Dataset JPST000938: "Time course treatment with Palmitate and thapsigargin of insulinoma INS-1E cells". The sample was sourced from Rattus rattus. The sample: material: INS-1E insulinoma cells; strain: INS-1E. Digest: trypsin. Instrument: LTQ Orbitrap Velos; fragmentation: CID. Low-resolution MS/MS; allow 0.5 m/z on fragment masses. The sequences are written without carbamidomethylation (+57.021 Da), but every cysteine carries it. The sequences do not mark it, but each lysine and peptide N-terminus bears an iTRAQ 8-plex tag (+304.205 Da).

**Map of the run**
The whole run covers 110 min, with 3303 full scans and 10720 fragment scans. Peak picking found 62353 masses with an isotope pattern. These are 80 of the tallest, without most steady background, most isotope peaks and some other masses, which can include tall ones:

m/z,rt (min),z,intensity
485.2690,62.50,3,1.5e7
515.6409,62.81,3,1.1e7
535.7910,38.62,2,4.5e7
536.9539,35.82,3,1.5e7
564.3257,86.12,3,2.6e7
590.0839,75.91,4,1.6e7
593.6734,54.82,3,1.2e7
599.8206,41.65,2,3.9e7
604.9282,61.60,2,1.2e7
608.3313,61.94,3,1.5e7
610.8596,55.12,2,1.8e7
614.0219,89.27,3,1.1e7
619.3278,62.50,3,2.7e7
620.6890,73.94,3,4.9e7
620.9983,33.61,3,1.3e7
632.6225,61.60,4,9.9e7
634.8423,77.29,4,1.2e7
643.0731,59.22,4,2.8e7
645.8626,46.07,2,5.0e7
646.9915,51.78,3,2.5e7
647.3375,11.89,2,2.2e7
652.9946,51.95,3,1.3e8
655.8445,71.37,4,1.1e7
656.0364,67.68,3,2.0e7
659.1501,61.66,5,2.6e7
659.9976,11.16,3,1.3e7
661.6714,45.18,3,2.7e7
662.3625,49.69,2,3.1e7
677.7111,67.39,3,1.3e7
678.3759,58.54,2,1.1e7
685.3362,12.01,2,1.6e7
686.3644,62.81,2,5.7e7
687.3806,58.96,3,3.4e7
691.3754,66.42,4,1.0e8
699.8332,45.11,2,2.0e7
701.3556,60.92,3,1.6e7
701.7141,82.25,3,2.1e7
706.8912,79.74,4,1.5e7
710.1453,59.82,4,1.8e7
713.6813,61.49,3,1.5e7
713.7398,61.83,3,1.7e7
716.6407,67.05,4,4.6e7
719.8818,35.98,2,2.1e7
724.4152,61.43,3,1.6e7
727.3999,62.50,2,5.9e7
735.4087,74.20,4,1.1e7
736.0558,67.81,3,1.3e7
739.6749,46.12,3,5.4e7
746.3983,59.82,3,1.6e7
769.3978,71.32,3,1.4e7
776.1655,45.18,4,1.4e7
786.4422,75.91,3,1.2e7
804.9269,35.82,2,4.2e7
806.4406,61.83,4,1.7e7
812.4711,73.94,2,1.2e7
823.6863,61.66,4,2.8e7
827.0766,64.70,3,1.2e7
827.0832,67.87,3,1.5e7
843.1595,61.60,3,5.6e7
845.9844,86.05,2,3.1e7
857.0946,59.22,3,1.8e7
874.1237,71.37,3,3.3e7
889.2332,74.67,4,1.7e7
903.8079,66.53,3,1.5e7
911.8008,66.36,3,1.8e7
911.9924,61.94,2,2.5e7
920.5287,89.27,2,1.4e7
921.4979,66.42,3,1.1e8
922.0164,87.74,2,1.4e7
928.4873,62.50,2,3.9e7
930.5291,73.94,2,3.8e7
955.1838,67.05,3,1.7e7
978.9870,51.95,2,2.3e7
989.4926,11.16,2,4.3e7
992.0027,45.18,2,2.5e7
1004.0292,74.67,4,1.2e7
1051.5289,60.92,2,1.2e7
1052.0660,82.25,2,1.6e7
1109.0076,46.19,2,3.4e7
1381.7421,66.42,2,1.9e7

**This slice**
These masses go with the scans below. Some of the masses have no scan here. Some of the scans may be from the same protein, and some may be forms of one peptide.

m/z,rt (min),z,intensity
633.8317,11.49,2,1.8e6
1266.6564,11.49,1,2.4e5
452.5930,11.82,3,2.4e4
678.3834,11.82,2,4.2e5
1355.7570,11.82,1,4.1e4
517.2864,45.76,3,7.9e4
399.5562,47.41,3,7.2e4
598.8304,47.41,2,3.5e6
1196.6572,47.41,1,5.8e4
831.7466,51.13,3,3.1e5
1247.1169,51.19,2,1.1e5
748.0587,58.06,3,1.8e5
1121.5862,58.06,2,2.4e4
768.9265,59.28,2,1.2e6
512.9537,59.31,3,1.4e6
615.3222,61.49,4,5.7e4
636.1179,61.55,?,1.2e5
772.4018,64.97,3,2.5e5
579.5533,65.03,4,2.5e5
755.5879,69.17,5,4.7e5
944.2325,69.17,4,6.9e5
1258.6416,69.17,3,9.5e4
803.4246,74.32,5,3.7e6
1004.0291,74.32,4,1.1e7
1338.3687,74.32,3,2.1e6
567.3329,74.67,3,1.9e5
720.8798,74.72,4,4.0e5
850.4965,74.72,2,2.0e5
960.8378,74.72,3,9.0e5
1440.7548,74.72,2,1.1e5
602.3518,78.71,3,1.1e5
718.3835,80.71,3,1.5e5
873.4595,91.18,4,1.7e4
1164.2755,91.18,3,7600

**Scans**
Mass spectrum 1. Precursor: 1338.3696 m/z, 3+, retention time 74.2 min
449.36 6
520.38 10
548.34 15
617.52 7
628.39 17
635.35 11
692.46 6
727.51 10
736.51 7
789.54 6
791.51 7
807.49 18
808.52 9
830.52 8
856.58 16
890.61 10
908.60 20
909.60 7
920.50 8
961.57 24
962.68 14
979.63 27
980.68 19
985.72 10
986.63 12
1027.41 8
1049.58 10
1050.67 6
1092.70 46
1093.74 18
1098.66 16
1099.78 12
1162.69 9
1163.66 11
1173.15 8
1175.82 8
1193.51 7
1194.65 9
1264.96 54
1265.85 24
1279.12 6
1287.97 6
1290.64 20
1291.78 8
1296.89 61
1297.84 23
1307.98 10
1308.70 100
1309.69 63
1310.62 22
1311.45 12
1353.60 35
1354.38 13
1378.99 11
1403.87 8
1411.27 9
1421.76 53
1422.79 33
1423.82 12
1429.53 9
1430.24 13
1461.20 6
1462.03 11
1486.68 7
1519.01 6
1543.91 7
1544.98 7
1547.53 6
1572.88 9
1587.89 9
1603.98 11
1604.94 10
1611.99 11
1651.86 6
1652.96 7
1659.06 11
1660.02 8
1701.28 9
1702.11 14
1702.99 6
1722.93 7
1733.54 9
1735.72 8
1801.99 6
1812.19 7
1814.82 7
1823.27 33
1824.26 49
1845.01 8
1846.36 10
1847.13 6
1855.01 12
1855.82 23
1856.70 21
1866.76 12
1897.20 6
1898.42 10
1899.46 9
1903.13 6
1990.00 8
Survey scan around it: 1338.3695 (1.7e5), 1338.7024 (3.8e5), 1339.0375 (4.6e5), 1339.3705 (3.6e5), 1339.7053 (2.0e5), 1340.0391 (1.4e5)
Candidate: SGVSTATAITDIPSGNLAGSGEAGKLEEVM(ox)QELR
Certainty: 99%
Fragment assignments: 1308.70 (b11) | 1309.69 (b11 13C) | 1296.89 (y22^2) | 1421.76 (b12) | 1092.70 (b9) | 1353.60 (y23^2) | 1422.79 (b12 13C) | 979.63 (b8) | 961.57 (b8-H2O) | 908.60 (b7) | 1290.64 (b11-H2O) | 980.68 (b8 13C) | 807.49 (b6) | 1093.74 (b9 13C) | 548.34 (b3) | 962.68 (b8-H2O 13C) | 1603.98 (y28^2) | 1611.99 (b28^2) | 635.35 (b4) | 890.61 (b7-H2O) | 1049.58 (y8) | 520.38 (a3) | 1162.69 (y9) | 1733.54 (y31^2) | 1587.89 (b14-H2O) | 808.52 (b6 13C) | 1291.78 (b11-H2O 13C) | 920.50 (y7) | 1403.87 (b12-H2O) | 1722.93 (y12) | 909.60 (b7 13C) | 791.51 (y6) | 736.51 (b5) | 617.52 (b4-H2O) | 1547.53 (b27^2) | 1461.20 (y25^2) | 1651.86 (y11) | 1050.67 (y8 13C) | 692.46 (y5) | 449.36 (b2) | 789.54 (b6-H2O) | 1519.01 (b13)

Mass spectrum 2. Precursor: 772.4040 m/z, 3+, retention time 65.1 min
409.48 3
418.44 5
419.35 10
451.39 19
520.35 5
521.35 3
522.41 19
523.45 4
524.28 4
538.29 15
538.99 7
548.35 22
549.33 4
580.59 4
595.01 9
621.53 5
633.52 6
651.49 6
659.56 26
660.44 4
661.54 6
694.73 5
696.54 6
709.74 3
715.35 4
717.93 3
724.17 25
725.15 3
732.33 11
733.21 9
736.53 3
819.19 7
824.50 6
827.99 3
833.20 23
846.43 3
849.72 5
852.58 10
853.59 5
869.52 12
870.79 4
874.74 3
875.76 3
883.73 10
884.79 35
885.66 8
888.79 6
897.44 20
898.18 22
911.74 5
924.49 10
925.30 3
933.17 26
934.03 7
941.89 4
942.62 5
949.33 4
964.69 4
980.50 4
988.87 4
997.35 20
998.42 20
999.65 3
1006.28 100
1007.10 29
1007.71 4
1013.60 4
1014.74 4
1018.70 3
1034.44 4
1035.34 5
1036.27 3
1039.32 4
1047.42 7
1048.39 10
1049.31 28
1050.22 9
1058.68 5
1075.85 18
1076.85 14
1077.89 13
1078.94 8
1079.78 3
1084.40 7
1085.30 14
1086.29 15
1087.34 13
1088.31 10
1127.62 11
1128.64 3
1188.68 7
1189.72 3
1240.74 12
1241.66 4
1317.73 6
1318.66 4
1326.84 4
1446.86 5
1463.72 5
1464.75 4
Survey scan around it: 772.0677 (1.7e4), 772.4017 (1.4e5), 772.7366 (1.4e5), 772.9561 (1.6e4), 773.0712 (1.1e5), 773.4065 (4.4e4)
Candidate: NEIREEIEEW(diox)EAK
Certainty: 90%
Fragment assignments: 884.79 (y11^2) | 659.56 (b8^2) | 933.17 (b12^2) | 724.17 (b9^2) | 833.20 (b10^2) | 548.35 (b2) | 897.44 (b11^2) | 522.41 (y2) | 451.39 (y1) | 538.29 (b6^2) | 869.52 (y4) | 1240.74 (y7) | 1127.62 (y6) | 419.35 (b1) | 852.58 (y4-NH3) | 595.01 (b7^2) | 1188.68 (b7) | 651.49 (y3) | 661.54 (b3) | 1317.73 (b8) | 520.35 (a2) | 1446.86 (b9) | 853.59 (y4-NH3 13C) | 549.33 (b2 13C) | 523.45 (y2 13C) | 1241.66 (y7 13C) | 1318.66 (b8 13C) | 980.50 (y5-H2O) | 1189.72 (b7 13C) | 1128.64 (y6 13C) | 827.99 (y10^2)

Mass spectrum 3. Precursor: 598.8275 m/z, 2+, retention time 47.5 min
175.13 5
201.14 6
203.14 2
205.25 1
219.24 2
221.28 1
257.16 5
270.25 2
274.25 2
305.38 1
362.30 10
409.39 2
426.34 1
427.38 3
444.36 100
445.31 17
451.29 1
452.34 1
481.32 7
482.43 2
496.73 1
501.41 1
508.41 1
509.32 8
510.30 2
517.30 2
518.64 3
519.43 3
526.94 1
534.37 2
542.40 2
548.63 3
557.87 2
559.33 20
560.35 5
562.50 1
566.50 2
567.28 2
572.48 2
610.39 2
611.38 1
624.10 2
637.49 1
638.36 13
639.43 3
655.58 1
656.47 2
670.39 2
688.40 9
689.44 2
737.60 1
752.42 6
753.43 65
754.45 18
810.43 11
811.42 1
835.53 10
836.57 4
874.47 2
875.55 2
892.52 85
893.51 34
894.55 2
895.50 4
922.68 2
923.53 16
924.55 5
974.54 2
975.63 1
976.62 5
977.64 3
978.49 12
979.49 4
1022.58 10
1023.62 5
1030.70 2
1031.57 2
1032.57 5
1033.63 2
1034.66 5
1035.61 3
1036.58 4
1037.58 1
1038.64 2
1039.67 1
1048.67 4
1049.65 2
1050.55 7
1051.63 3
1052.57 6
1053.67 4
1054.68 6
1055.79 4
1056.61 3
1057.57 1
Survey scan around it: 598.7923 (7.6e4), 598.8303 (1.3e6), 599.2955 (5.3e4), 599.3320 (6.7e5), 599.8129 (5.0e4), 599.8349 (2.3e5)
Candidate: GFEDGIVR
Certainty: 90%
Fragment assignments: 444.36 (y4) | 753.43 (b4) | 559.33 (y5) | 754.45 (b4 13C) | 445.31 (y4 13C) | 923.53 (b6) | 638.36 (b3) | 810.43 (b5) | 835.53 (y7) | 362.30 (b1) | 1022.58 (b7) | 688.40 (y6) | 509.32 (b2) | 481.32 (a2) | 924.55 (b6 13C) | 257.16 (y2-NH3) | 1023.62 (b7 13C) | 175.13 (y1) | 560.35 (y5 13C) | 836.57 (y7 13C) | 895.50 (a6) | 427.38 (y4-NH3) | 639.43 (b3 13C) | 689.44 (y6 13C) | 670.39 (y6-H2O) | 610.39 (a3) | 510.30 (b2 13C) | 811.42 (b5 13C)

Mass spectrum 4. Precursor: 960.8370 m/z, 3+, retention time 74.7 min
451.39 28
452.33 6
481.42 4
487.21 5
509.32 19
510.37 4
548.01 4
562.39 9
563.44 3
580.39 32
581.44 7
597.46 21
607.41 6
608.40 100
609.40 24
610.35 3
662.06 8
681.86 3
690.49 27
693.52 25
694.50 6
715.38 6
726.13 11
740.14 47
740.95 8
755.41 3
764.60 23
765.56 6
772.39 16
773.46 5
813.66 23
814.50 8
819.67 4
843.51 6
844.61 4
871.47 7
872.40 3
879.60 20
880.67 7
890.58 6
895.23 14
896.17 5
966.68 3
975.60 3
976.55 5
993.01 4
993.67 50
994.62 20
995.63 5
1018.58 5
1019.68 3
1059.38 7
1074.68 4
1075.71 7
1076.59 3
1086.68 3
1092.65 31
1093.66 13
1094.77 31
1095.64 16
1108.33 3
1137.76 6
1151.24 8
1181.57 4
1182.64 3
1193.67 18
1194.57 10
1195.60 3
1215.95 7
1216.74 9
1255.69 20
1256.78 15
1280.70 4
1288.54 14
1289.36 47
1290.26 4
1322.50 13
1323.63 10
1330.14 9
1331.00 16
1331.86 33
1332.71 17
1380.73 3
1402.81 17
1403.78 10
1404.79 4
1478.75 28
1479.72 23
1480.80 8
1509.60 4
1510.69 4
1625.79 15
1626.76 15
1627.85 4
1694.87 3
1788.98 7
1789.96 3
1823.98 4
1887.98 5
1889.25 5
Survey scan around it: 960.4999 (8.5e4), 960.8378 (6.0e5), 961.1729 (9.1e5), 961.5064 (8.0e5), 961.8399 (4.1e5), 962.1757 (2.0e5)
Candidate: GFVPNM(ox)QVEGVFYVNDALEK
Certainty: 99%
Fragment assignments: 608.40 (b3) | 993.67 (y6) | 740.14 (b11^2) | 580.39 (y2) | 1094.77 (b17^2) | 1092.65 (y7) | 451.39 (y1) | 1478.75 (b11) | 690.49 (b10^2) | 693.52 (y3) | 609.40 (b3 13C) | 1479.72 (b11 13C) | 764.60 (y4) | 813.66 (b12^2) | 597.46 (b8^2) | 994.62 (y6 13C) | 1255.69 (y8) | 879.60 (y5) | 509.32 (b2) | 1193.67 (b8) | 1402.81 (y9) | 1256.78 (y8 13C) | 1626.76 (b12 13C) | 1625.79 (b12) | 895.23 (b13^2) | 1093.66 (y7 13C) | 1194.57 (b8 13C) | 1403.78 (y9 13C) | 562.39 (y2-H2O) | 1151.24 (b18^2) | 880.67 (y5 13C) | 1075.71 (y7-NH3) | 1788.98 (b13) | 581.44 (y2 13C) | 765.56 (y4 13C) | 694.50 (y3 13C) | 452.33 (y1 13C) | 976.55 (y6-NH3) | 1887.98 (b14) | 1074.68 (y7-H2O) | 481.42 (a2) | 510.37 (b2 13C) | 1789.96 (b13 13C) | 966.68 (b6) | 975.60 (y6-H2O)

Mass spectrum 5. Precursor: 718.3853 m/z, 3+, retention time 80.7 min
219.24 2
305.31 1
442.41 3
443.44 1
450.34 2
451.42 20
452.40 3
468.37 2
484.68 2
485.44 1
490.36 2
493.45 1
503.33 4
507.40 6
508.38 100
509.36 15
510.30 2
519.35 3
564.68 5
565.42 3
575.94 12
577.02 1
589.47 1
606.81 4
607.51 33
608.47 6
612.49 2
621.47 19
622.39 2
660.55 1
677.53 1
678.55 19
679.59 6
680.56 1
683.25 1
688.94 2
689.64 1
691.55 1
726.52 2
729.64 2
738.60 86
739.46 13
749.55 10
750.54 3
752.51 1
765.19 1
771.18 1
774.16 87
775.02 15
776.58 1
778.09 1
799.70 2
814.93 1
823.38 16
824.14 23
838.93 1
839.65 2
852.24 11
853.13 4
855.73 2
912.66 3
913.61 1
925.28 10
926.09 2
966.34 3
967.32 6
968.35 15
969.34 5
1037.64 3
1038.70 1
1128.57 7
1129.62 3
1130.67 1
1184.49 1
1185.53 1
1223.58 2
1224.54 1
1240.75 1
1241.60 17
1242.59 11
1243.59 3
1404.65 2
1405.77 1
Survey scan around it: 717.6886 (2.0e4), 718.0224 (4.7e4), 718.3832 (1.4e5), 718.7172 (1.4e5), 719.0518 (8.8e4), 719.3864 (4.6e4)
Candidate: YEELECLYAAVGK
Certainty: 99%
Fragment assignments: 508.38 (y2) | 774.16 (b10^2) | 738.60 (b9^2) | 607.51 (y3) | 451.42 (y1) | 678.55 (y4) | 621.47 (b7^2) | 1241.60 (b7) | 823.38 (b11^2) | 509.36 (y2 13C) | 1242.59 (b7 13C) | 852.24 (b12^2) | 749.55 (y5) | 1128.57 (b6) | 679.59 (y4 13C) | 608.47 (y3 13C) | 750.54 (y5 13C) | 912.66 (y6) | 452.40 (y1 13C) | 1129.62 (b6 13C) | 1223.58 (b7-H2O) | 729.64 (b9-H2O^2) | 839.65 (b4) | 1224.54 (b7-H2O 13C) | 913.61 (y6 13C)

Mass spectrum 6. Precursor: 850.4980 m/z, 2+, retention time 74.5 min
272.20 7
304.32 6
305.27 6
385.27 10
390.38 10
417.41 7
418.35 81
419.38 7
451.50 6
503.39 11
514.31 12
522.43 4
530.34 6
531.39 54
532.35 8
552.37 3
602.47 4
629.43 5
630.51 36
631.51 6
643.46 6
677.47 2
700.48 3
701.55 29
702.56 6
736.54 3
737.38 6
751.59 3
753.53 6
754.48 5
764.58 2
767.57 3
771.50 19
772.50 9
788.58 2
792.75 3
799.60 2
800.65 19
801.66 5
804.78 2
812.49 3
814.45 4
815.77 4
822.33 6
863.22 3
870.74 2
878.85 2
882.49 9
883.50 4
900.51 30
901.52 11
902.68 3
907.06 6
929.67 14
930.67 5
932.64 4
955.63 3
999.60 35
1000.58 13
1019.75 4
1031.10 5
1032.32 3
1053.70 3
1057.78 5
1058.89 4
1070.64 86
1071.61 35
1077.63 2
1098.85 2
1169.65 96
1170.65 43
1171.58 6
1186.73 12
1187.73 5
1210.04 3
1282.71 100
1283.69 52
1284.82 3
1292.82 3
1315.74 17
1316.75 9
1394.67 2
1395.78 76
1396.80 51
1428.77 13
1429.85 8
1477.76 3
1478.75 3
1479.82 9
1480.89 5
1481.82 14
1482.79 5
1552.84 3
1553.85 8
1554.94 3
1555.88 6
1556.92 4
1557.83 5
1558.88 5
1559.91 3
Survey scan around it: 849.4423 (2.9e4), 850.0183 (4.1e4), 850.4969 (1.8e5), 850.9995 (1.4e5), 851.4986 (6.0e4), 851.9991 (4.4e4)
Candidate: LIVAVEQEEIPR
Certainty: 99%
Fragment assignments: 1282.71 (y11) | 1169.65 (y10) | 1070.64 (y9) | 418.35 (b1) | 531.39 (b2) | 1283.69 (y11 13C) | 1170.65 (y10 13C) | 630.51 (b3) | 1071.61 (y9 13C) | 999.60 (y8) | 900.51 (y7) | 701.55 (b4) | 771.50 (y6) | 800.65 (b5) | 1315.74 (b9) | 929.67 (b6) | 1000.58 (y8 13C) | 1428.77 (b10) | 1186.73 (b8) | 514.31 (y4) | 503.39 (a2) | 901.52 (y7 13C) | 385.27 (y3) | 390.38 (a1) | 772.50 (y6 13C) | 1316.75 (b9 13C) | 882.49 (y7-H2O) | 532.35 (b2 13C) | 1429.85 (b10 13C) | 272.20 (y2) | 419.38 (b1 13C) | 702.56 (b4 13C) | 631.51 (b3 13C) | 753.53 (y6-H2O) | 643.46 (y5) | 930.67 (b6 13C) | 1187.73 (b8 13C) | 1057.78 (b7) | 801.66 (b5 13C) | 602.47 (a3) | 1058.89 (b7 13C)

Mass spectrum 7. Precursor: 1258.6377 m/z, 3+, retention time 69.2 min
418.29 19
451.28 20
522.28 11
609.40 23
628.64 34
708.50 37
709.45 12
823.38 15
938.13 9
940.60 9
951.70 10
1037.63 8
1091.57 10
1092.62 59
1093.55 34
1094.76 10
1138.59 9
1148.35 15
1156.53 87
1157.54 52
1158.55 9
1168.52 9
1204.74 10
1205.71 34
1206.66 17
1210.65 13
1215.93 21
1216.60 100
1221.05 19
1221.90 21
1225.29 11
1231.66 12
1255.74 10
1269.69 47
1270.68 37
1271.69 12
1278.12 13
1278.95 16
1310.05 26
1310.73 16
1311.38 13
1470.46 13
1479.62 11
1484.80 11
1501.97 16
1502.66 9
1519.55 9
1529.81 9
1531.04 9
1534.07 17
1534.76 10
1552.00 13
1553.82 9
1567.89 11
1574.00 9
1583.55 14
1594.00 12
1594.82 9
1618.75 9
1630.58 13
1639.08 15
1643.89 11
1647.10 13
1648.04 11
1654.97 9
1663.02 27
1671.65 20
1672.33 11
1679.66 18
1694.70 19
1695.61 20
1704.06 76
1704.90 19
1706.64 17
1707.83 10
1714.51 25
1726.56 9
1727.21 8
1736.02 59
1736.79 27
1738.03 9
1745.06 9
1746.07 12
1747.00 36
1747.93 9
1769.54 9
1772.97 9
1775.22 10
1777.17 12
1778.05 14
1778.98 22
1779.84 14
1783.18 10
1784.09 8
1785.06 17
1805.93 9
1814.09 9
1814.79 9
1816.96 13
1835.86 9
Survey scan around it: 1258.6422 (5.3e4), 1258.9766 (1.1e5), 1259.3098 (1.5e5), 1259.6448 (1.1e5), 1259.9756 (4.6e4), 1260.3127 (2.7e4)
Candidate: LM(ox)SSNSTDLPLNIECFM(ox)NDKDVSAK
Certainty: 99%
Fragment assignments: 1156.53 (b8) | 1157.54 (b8 13C) | 1269.69 (b9) | 1270.68 (b9 13C) | 708.50 (y4) | 628.64 (y6^2) | 1310.05 (y17^2) | 609.40 (y3) | 1778.98 (y10) | 451.28 (y1) | 418.29 (b1) | 1534.07 (b21^2) | 823.38 (y5) | 1148.35 (y14^2) | 1583.55 (b22^2) | 1779.84 (y10 13C) | 709.45 (y4 13C) | 522.28 (y2) | 1484.80 (y8) | 1255.74 (y6) | 1204.74 (y15^2) | 1138.59 (b8-H2O) | 1835.86 (b14) | 940.60 (b6)

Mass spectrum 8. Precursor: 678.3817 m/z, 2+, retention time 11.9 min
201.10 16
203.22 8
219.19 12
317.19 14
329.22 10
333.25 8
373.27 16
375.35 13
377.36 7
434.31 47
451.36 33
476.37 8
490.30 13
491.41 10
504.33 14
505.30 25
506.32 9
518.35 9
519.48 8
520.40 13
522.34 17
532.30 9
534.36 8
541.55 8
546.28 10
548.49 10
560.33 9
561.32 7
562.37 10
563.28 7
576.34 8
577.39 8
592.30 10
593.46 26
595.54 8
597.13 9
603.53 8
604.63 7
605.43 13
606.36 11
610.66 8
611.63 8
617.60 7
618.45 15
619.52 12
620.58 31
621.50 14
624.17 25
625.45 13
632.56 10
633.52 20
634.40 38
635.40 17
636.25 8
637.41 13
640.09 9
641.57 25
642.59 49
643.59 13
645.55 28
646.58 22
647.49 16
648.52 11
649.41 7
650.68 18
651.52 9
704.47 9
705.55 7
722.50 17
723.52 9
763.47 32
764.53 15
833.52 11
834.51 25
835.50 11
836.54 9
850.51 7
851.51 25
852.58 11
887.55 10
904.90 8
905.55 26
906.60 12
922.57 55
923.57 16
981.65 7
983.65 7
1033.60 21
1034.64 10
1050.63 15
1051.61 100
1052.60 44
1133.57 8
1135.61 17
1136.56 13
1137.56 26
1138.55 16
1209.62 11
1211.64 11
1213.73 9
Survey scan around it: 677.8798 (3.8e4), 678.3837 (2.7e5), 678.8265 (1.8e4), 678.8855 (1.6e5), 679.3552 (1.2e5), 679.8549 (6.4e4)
Candidate: EAEEAAK
Certainty: 99%
Fragment assignments: 922.57 (y6) | 434.31 (b1) | 634.40 (b3) | 451.36 (y1) | 763.47 (b4) | 905.55 (b6) | 593.46 (y3) | 505.30 (b2) | 834.51 (b5) | 851.51 (y5) | 635.40 (b3 13C) | 522.34 (y2) | 722.50 (y4) | 923.57 (y6 13C) | 764.53 (b4 13C) | 906.60 (b6 13C) | 852.58 (y5 13C) | 833.52 (y5-H2O) | 835.50 (b5 13C) | 887.55 (b6-H2O) | 506.32 (b2 13C) | 704.47 (y4-H2O) | 723.52 (y4 13C) | 576.34 (y3-NH3)

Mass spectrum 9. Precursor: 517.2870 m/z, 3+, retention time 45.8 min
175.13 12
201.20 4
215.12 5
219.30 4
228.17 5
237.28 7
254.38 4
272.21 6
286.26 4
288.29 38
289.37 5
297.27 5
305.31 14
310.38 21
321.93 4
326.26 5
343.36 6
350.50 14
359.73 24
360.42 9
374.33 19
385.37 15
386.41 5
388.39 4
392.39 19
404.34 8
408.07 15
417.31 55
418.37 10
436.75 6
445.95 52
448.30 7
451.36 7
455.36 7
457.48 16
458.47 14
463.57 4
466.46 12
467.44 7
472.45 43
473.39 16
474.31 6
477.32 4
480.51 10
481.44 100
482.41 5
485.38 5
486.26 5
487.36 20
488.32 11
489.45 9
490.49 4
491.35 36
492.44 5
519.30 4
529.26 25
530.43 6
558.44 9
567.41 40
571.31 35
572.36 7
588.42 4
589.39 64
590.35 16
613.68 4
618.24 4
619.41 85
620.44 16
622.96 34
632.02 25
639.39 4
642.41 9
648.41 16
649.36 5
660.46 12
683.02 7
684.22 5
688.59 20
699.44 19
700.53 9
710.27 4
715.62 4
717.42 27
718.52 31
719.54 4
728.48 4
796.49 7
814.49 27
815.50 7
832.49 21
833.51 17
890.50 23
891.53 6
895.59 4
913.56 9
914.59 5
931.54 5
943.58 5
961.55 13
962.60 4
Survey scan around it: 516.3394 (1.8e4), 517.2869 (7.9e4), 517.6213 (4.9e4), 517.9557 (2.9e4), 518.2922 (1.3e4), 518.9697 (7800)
Candidate: SVQVN(deam)GAATELR
Certainty: 99%
Fragment assignments: 481.44 (b7^2) | 619.41 (b3) | 589.39 (y5) | 417.31 (y3) | 445.95 (b6^2) | 472.45 (b7-H2O^2) | 567.41 (b9^2) | 288.29 (y2) | 491.35 (b2) | 622.96 (b10-H2O^2) | 718.52 (b4) | 717.42 (y7) | 814.49 (y8-H2O) | 632.02 (b10^2) | 890.50 (b6) | 832.49 (y8) | 688.59 (b11^2) | 699.44 (y7-H2O) | 392.39 (b1) | 590.35 (y5 13C) | 620.44 (b3 13C) | 457.48 (y9-H2O^2) | 961.55 (b7) | 466.46 (y9^2) | 660.46 (y6) | 175.13 (y1) | 418.37 (y3 13C) | 913.56 (y9-H2O) | 558.44 (b9-H2O^2) | 642.41 (y6-H2O) | 891.53 (b6 13C) | 943.58 (b7-H2O) | 931.54 (y9) | 914.59 (y9-H2O 13C) | 492.44 (b2 13C) | 719.54 (b4 13C) | 962.60 (b7 13C)

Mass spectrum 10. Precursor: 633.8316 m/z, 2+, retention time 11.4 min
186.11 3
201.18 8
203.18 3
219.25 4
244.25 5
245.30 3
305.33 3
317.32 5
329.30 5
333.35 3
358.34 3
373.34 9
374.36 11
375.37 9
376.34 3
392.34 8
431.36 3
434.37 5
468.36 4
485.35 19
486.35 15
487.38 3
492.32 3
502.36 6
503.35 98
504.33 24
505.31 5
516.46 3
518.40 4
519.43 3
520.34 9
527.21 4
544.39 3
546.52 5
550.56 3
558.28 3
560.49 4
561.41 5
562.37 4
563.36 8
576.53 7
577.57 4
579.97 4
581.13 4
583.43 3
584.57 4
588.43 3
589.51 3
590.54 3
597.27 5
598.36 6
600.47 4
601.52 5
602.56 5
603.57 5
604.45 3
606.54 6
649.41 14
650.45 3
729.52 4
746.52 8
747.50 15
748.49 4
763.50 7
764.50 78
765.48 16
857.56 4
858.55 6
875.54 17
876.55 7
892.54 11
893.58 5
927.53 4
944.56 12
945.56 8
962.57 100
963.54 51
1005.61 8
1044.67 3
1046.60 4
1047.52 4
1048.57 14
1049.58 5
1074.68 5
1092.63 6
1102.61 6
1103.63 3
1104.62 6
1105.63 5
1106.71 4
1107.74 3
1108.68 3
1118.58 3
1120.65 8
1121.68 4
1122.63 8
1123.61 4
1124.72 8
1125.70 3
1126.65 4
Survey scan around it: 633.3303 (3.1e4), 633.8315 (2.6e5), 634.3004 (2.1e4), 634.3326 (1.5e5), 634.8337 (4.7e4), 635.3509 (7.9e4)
Candidate: SQEDQLSR
Certainty: 99%
Fragment assignments: 503.35 (y4) | 764.50 (b4) | 504.33 (y4 13C) | 485.35 (y4-H2O) | 875.54 (y7) | 765.48 (b4 13C) | 747.50 (y6) | 649.41 (b3) | 892.54 (b5) | 374.36 (y6^2) | 375.37 (y3) | 520.34 (b2) | 1005.61 (b6) | 392.34 (b1) | 746.52 (b4-H2O) | 876.55 (y7 13C) | 502.36 (b2-H2O) | 1092.63 (b7) | 893.58 (b5 13C) | 1074.68 (b7-H2O) | 244.25 (y2-H2O) | 748.49 (y6 13C) | 857.56 (y7-H2O) | 600.47 (y5-H2O) | 729.52 (y6-H2O) | 650.45 (b3 13C) | 358.34 (y3-NH3) | 376.34 (y3 13C) | 492.32 (a2)

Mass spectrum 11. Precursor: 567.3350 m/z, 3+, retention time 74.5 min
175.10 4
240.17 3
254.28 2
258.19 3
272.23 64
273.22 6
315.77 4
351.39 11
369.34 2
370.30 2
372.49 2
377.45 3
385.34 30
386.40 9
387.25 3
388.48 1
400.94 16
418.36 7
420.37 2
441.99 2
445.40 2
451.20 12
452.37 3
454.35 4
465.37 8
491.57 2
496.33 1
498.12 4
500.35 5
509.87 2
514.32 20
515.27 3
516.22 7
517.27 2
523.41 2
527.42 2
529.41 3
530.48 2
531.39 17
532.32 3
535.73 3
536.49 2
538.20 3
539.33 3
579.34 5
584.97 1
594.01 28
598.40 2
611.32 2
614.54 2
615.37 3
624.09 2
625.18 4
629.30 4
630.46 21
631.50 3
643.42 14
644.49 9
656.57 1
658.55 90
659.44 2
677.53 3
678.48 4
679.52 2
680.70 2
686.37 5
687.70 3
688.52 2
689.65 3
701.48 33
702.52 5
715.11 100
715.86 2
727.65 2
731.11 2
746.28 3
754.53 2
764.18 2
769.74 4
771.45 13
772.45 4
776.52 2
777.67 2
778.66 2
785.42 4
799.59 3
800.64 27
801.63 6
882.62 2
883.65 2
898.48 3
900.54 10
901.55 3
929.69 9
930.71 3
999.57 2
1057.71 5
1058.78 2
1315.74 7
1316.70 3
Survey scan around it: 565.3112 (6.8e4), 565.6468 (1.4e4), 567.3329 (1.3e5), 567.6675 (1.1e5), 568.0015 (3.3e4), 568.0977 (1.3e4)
The same neutral mass as scan 6, in a different charge state and at about the same time. Recurring here: scan 6's b9, y2, y3, y4, y5, y6, y7 and y8.
Candidate: LIVAVEQEEIPR
Certainty: 99%
Fragment assignments: 715.11 (b10^2) | 658.55 (b9^2) | 272.23 (y2) | 701.48 (b4) | 385.34 (y3) | 594.01 (b8^2) | 800.64 (b5) | 630.46 (b3) | 514.32 (y4) | 531.39 (b2) | 400.94 (b5^2) | 643.42 (y5) | 771.45 (y6) | 451.20 (y7^2) | 351.39 (b4^2) | 900.54 (y7) | 929.69 (b6) | 465.37 (b6^2) | 418.36 (b1) | 1315.74 (b9) | 801.63 (b5 13C) | 702.52 (b4 13C) | 500.35 (y8^2) | 1057.71 (b7) | 772.45 (y6 13C) | 175.10 (y1) | 1316.70 (b9 13C) | 529.41 (b7^2) | 901.55 (y7 13C) | 631.50 (b3 13C) | 515.27 (y4 13C) | 535.73 (y9^2) | 930.71 (b6 13C) | 532.32 (b2 13C) | 999.57 (y8) | 1058.78 (b7 13C)

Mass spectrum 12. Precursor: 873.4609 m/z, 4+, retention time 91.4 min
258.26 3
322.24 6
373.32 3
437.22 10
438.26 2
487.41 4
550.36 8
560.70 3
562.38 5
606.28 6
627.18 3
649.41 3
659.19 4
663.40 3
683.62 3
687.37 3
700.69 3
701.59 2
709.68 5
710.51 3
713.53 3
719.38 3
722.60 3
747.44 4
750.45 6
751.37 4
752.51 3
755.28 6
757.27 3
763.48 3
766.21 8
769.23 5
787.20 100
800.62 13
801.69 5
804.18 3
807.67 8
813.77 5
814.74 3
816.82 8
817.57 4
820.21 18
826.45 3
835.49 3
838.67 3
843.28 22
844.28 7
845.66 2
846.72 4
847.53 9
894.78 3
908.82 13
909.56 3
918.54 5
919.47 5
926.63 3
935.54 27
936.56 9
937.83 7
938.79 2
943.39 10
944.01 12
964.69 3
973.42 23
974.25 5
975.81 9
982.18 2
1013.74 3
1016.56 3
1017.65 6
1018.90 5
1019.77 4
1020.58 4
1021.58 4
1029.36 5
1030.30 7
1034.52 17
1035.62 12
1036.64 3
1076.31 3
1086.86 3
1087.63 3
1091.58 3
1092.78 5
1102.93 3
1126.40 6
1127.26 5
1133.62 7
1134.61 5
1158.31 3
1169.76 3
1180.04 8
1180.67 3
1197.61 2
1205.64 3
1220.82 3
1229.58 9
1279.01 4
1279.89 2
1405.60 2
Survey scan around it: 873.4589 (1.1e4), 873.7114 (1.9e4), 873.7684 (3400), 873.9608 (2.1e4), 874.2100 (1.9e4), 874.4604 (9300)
Candidate: AAYHPEFPTVLTALEIDNAVVANSLIDM(ox)R
Certainty: 99%
Fragment assignments: 787.20 (b19^3) | 935.54 (y8) | 973.42 (b6) | 1034.52 (y9) | 908.82 (b14^2) | 1035.62 (y9 13C) | 437.22 (y3) | 847.53 (y7-NH3) | 936.56 (y8 13C) | 1229.58 (b20^2) | 1180.04 (b19^2) | 807.67 (b12-H2O^2) | 550.36 (y4) | 1133.62 (y10) | 750.45 (y6) | 322.24 (y2) | 974.25 (b6 13C) | 1134.61 (y10 13C) | 751.37 (y6 13C) | 747.44 (b4) | 1016.56 (y9-H2O) | 663.40 (y5) | 438.26 (y3 13C)

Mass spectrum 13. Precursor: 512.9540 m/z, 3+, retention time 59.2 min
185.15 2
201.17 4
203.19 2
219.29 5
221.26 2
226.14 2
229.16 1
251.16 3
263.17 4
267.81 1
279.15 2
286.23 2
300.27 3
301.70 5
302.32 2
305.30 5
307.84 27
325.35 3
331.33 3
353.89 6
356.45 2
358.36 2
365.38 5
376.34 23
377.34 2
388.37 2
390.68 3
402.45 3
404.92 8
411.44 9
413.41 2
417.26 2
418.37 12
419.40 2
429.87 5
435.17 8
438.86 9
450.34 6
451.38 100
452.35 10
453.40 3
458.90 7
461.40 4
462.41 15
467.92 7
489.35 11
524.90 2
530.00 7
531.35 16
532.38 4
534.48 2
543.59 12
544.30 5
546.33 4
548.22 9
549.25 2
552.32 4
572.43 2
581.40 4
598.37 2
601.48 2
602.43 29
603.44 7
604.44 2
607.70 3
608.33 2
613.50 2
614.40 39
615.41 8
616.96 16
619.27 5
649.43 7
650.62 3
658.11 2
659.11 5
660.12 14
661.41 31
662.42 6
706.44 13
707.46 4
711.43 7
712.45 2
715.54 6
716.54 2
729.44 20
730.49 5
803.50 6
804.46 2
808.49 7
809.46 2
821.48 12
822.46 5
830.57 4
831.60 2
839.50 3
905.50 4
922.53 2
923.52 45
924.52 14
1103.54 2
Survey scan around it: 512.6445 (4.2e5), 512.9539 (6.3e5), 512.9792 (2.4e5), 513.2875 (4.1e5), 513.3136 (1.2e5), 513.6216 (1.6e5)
Candidate: ALGDFDYK
Certainty: 99%
Fragment assignments: 451.38 (y1) | 923.52 (b6) | 614.40 (y2) | 661.41 (b4) | 307.84 (y2^2) | 376.34 (b1) | 729.44 (y3) | 462.41 (b6^2) | 924.52 (b6 13C) | 489.35 (b2) | 452.35 (y1 13C) | 438.86 (y4^2) | 404.92 (b5^2) | 615.41 (y2 13C) | 808.49 (b5) | 711.43 (y3-H2O) | 662.42 (b4 13C) | 730.49 (y3 13C) | 581.40 (y7^2) | 546.33 (b3) | 461.40 (a2) | 905.50 (b6-H2O) | 377.34 (b1 13C) | 524.90 (y6^2) | 809.46 (b5 13C)

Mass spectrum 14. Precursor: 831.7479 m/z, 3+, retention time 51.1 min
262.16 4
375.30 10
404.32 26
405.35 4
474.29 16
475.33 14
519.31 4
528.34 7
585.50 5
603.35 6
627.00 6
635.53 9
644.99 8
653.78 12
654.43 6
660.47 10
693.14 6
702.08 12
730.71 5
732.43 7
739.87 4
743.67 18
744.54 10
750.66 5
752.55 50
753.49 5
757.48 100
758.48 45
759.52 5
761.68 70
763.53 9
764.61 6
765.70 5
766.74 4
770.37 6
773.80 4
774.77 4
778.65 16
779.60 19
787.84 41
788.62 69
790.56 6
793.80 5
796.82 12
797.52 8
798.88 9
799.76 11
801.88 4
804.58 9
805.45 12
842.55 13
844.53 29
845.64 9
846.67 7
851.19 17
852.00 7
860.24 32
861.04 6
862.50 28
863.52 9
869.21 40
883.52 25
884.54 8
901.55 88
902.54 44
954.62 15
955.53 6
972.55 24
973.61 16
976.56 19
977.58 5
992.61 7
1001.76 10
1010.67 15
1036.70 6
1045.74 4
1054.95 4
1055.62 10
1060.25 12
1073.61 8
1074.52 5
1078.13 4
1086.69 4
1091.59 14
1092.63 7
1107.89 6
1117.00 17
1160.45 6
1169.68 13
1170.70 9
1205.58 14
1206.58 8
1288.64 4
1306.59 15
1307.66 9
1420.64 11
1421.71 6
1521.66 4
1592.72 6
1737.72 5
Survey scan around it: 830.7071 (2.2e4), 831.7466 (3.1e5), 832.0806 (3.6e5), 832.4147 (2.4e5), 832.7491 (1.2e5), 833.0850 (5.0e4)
Candidate: VACQVNDNTNTAGSPGEVLSR
Certainty: 99%
Fragment assignments: 757.48 (y7) | 901.55 (y9) | 761.68 (b11^2) | 752.55 (b11-H2O^2) | 758.48 (y7 13C) | 902.54 (y9 13C) | 787.84 (b12-H2O^2) | 869.21 (b14^2) | 860.24 (b14-H2O^2) | 844.53 (y8) | 862.50 (b5) | 404.32 (b1) | 883.52 (y9-H2O) | 972.55 (y10) | 976.56 (b6) | 1117.00 (b19^2) | 474.29 (y4) | 973.61 (y10 13C) | 1010.67 (b17^2) | 1306.59 (b9) | 1205.58 (b8) | 1091.59 (b7) | 1060.25 (b18^2) | 702.08 (y14^2 or b10-H2O^2) | 796.82 (b12^2) | 1420.64 (b10) | 1055.62 (y11-H2O) | 660.47 (y6) | 375.30 (y3) | 863.52 (b5 13C) | 763.53 (b4) | 635.53 (b3) | 1307.66 (b9 13C) | 845.64 (y8 13C) | 884.54 (y9-H2O 13C) | 644.99 (y13^2) | 1206.58 (b8 13C) | 528.34 (y11-H2O^2) | 1092.63 (b7 13C) | 1421.71 (b10 13C) | 603.35 (y5) | 1592.72 (b12) | 977.58 (b6 13C) | 1521.66 (b11) | 1045.74 (y20^2) | 262.16 (y2) | 405.35 (b1 13C)

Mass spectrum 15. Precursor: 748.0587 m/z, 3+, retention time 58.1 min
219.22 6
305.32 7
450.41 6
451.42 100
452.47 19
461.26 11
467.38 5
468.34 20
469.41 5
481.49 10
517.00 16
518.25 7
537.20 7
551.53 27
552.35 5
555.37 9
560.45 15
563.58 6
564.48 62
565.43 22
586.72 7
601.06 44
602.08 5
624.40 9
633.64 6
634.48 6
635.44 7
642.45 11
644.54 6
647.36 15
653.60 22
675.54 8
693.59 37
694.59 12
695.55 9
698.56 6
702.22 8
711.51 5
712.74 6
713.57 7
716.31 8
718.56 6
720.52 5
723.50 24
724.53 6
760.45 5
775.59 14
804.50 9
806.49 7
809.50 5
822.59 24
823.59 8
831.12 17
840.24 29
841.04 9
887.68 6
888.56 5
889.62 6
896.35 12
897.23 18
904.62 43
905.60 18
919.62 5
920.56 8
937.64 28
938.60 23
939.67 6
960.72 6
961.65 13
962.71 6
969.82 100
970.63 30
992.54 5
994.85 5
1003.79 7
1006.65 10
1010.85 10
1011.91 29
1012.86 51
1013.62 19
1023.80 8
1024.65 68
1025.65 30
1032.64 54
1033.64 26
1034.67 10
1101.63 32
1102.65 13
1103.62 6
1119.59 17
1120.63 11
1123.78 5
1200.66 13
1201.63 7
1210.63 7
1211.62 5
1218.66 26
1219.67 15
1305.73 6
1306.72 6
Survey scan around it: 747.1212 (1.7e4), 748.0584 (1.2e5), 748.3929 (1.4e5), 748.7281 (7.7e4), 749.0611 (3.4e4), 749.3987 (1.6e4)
Candidate: YSSVYGASVSDEELK
Certainty: 99%
Fragment assignments: 451.42 (y1) | 1024.65 (y6) | 564.48 (y2) | 1032.64 (b7) | 601.06 (b9-H2O^2) | 904.62 (b5) | 693.59 (y3) | 1101.63 (b8-H2O) | 1025.65 (y6 13C) | 840.24 (b13^2) | 937.64 (y5) | 551.53 (b8-H2O^2) | 1218.66 (b9) | 1033.64 (b7 13C) | 822.59 (y4) | 723.50 (b4-H2O) | 565.43 (y2 13C) | 653.60 (b10^2) | 468.34 (b1) | 452.47 (y1 13C) | 905.60 (b5 13C) | 1119.59 (b8) | 831.12 (b13-H2O^2) | 517.00 (b7^2) | 560.45 (b8^2) | 1219.67 (b9 13C) | 775.59 (b12^2) | 961.65 (b6) | 1102.65 (b8-H2O 13C) | 694.59 (y3 13C) | 642.45 (b3) | 1120.63 (b8 13C) | 1006.65 (y6-H2O) | 481.49 (b6^2) | 555.37 (b2) | 624.40 (b3-H2O) | 804.50 (y4-H2O) | 675.54 (y3-H2O) | 920.56 (y5-NH3) | 823.59 (y4 13C) | 962.71 (b6 13C) | 724.53 (b4-H2O 13C) | 1305.73 (b10) | 1123.78 (y7) | 919.62 (y5-H2O)

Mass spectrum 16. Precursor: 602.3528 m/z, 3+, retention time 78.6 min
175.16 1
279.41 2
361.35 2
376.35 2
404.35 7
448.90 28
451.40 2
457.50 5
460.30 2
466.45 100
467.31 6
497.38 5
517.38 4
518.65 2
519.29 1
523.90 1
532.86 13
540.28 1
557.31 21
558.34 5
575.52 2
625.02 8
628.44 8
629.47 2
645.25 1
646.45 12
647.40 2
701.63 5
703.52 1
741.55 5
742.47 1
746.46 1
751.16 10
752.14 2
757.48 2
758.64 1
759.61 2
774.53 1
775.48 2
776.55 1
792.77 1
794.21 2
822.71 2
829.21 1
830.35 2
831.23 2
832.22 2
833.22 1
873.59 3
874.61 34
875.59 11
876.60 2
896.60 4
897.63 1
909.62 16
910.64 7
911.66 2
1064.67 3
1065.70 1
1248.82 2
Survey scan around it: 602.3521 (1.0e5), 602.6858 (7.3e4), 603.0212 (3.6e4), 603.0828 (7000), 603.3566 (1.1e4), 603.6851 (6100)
Candidate: VLELDPALAPVVSR + a sodium ion in place of a proton (+21.982 Da) (site open)
Certainty: 90%
Fragment assignments: 448.90 (b5^2) | 557.31 (y5) | 909.62 (y9) | 532.86 (b7^2) | 646.45 (b3) | 625.02 (b9^2) | 404.35 (b1) | 910.64 (y9 13C) | 558.34 (y5 13C) | 497.38 (b6^2) | 701.63 (y13^2) | 896.60 (b5) | 517.38 (b2) | 1064.67 (b7) | 361.35 (y3) | 647.40 (b3 13C) | 1248.82 (b9) | 897.63 (b5 13C) | 1065.70 (b7 13C)

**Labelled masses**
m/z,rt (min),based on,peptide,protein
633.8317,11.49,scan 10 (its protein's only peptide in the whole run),SQEDQLSR,Chmp1a (rests on one peptide)
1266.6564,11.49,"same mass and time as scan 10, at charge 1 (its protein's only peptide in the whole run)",SQEDQLSR,Chmp1a (rests on one peptide)
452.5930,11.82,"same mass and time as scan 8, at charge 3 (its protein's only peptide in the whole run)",EAEEAAK,Maco1 (rests on one peptide)
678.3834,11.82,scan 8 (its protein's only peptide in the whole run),EAEEAAK,Maco1 (rests on one peptide)
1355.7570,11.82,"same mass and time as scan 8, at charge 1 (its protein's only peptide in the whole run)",EAEEAAK,Maco1 (rests on one peptide)
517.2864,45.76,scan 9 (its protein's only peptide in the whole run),SVQVN(deam)GAATELR,Larp4b (rests on one peptide)
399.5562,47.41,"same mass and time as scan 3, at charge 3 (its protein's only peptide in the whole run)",GFEDGIVR,Nfu1 (rests on one peptide)
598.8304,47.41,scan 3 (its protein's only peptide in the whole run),GFEDGIVR,Nfu1 (rests on one peptide)
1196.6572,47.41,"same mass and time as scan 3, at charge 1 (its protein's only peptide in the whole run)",GFEDGIVR,Nfu1 (rests on one peptide)
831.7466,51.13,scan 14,VACQVNDNTNTAGSPGEVLSR,Trrap
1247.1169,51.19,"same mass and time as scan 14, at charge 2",VACQVNDNTNTAGSPGEVLSR,Trrap
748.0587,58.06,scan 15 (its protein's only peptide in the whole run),YSSVYGASVSDEELK,Chchd3 (rests on one peptide)
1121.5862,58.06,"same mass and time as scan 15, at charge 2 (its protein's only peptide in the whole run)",YSSVYGASVSDEELK,Chchd3 (rests on one peptide)
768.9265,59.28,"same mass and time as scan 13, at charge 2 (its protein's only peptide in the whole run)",ALGDFDYK,Ppm1a (rests on one peptide)
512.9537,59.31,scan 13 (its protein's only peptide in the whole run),ALGDFDYK,Ppm1a (rests on one peptide)
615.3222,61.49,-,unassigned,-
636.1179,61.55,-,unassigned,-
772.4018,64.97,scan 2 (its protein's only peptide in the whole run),NEIREEIEEW(diox)EAK,Snx2 (rests on one peptide)
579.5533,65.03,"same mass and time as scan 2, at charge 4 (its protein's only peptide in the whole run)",NEIREEIEEW(diox)EAK,Snx2 (rests on one peptide)
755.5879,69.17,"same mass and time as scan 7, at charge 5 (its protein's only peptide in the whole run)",LM(ox)SSNSTDLPLNIECFM(ox)NDKDVSAK,Hsph1 (rests on one peptide)
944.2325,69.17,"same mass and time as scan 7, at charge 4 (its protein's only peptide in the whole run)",LM(ox)SSNSTDLPLNIECFM(ox)NDKDVSAK,Hsph1 (rests on one peptide)
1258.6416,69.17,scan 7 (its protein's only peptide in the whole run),LM(ox)SSNSTDLPLNIECFM(ox)NDKDVSAK,Hsph1 (rests on one peptide)
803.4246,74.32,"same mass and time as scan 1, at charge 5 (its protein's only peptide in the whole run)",SGVSTATAITDIPSGNLAGSGEAGKLEEVM(ox)QELR,Coro1b (rests on one peptide)
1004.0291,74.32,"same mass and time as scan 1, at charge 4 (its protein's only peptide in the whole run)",SGVSTATAITDIPSGNLAGSGEAGKLEEVM(ox)QELR,Coro1b (rests on one peptide)
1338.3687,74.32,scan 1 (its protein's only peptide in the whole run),SGVSTATAITDIPSGNLAGSGEAGKLEEVM(ox)QELR,Coro1b (rests on one peptide)
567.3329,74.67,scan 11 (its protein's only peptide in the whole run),LIVAVEQEEIPR,L2hgdh (rests on one peptide)
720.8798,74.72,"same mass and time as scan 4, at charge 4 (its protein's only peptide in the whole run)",GFVPNM(ox)QVEGVFYVNDALEK,Rtcb (rests on one peptide)
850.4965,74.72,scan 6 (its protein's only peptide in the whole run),LIVAVEQEEIPR,L2hgdh (rests on one peptide)
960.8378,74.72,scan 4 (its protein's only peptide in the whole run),GFVPNM(ox)QVEGVFYVNDALEK,Rtcb (rests on one peptide)
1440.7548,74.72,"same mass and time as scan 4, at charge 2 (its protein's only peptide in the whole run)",GFVPNM(ox)QVEGVFYVNDALEK,Rtcb (rests on one peptide)
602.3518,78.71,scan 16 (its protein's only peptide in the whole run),VLELDPALAPVVSR with a sodium ion in place of a proton (+21.982 Da); the site is not settled,Aip (rests on one peptide)
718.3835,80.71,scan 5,YEELECLYAAVGK,Trrap
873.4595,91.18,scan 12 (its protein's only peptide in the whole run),AAYHPEFPTVLTALEIDNAVVANSLIDM(ox)R,Smc6 (rests on one peptide)
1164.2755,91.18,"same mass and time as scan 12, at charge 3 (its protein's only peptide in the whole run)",AAYHPEFPTVLTALEIDNAVVANSLIDM(ox)R,Smc6 (rests on one peptide)

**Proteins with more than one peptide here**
- Scans 5 and 14: 2 peptides of Transformation/transcription domain-associated protein (Trrap, A0ABK0M266, Rattus norvegicus). These scans cover residues 2110-2130 and 2242-2254 of its 3899 residues.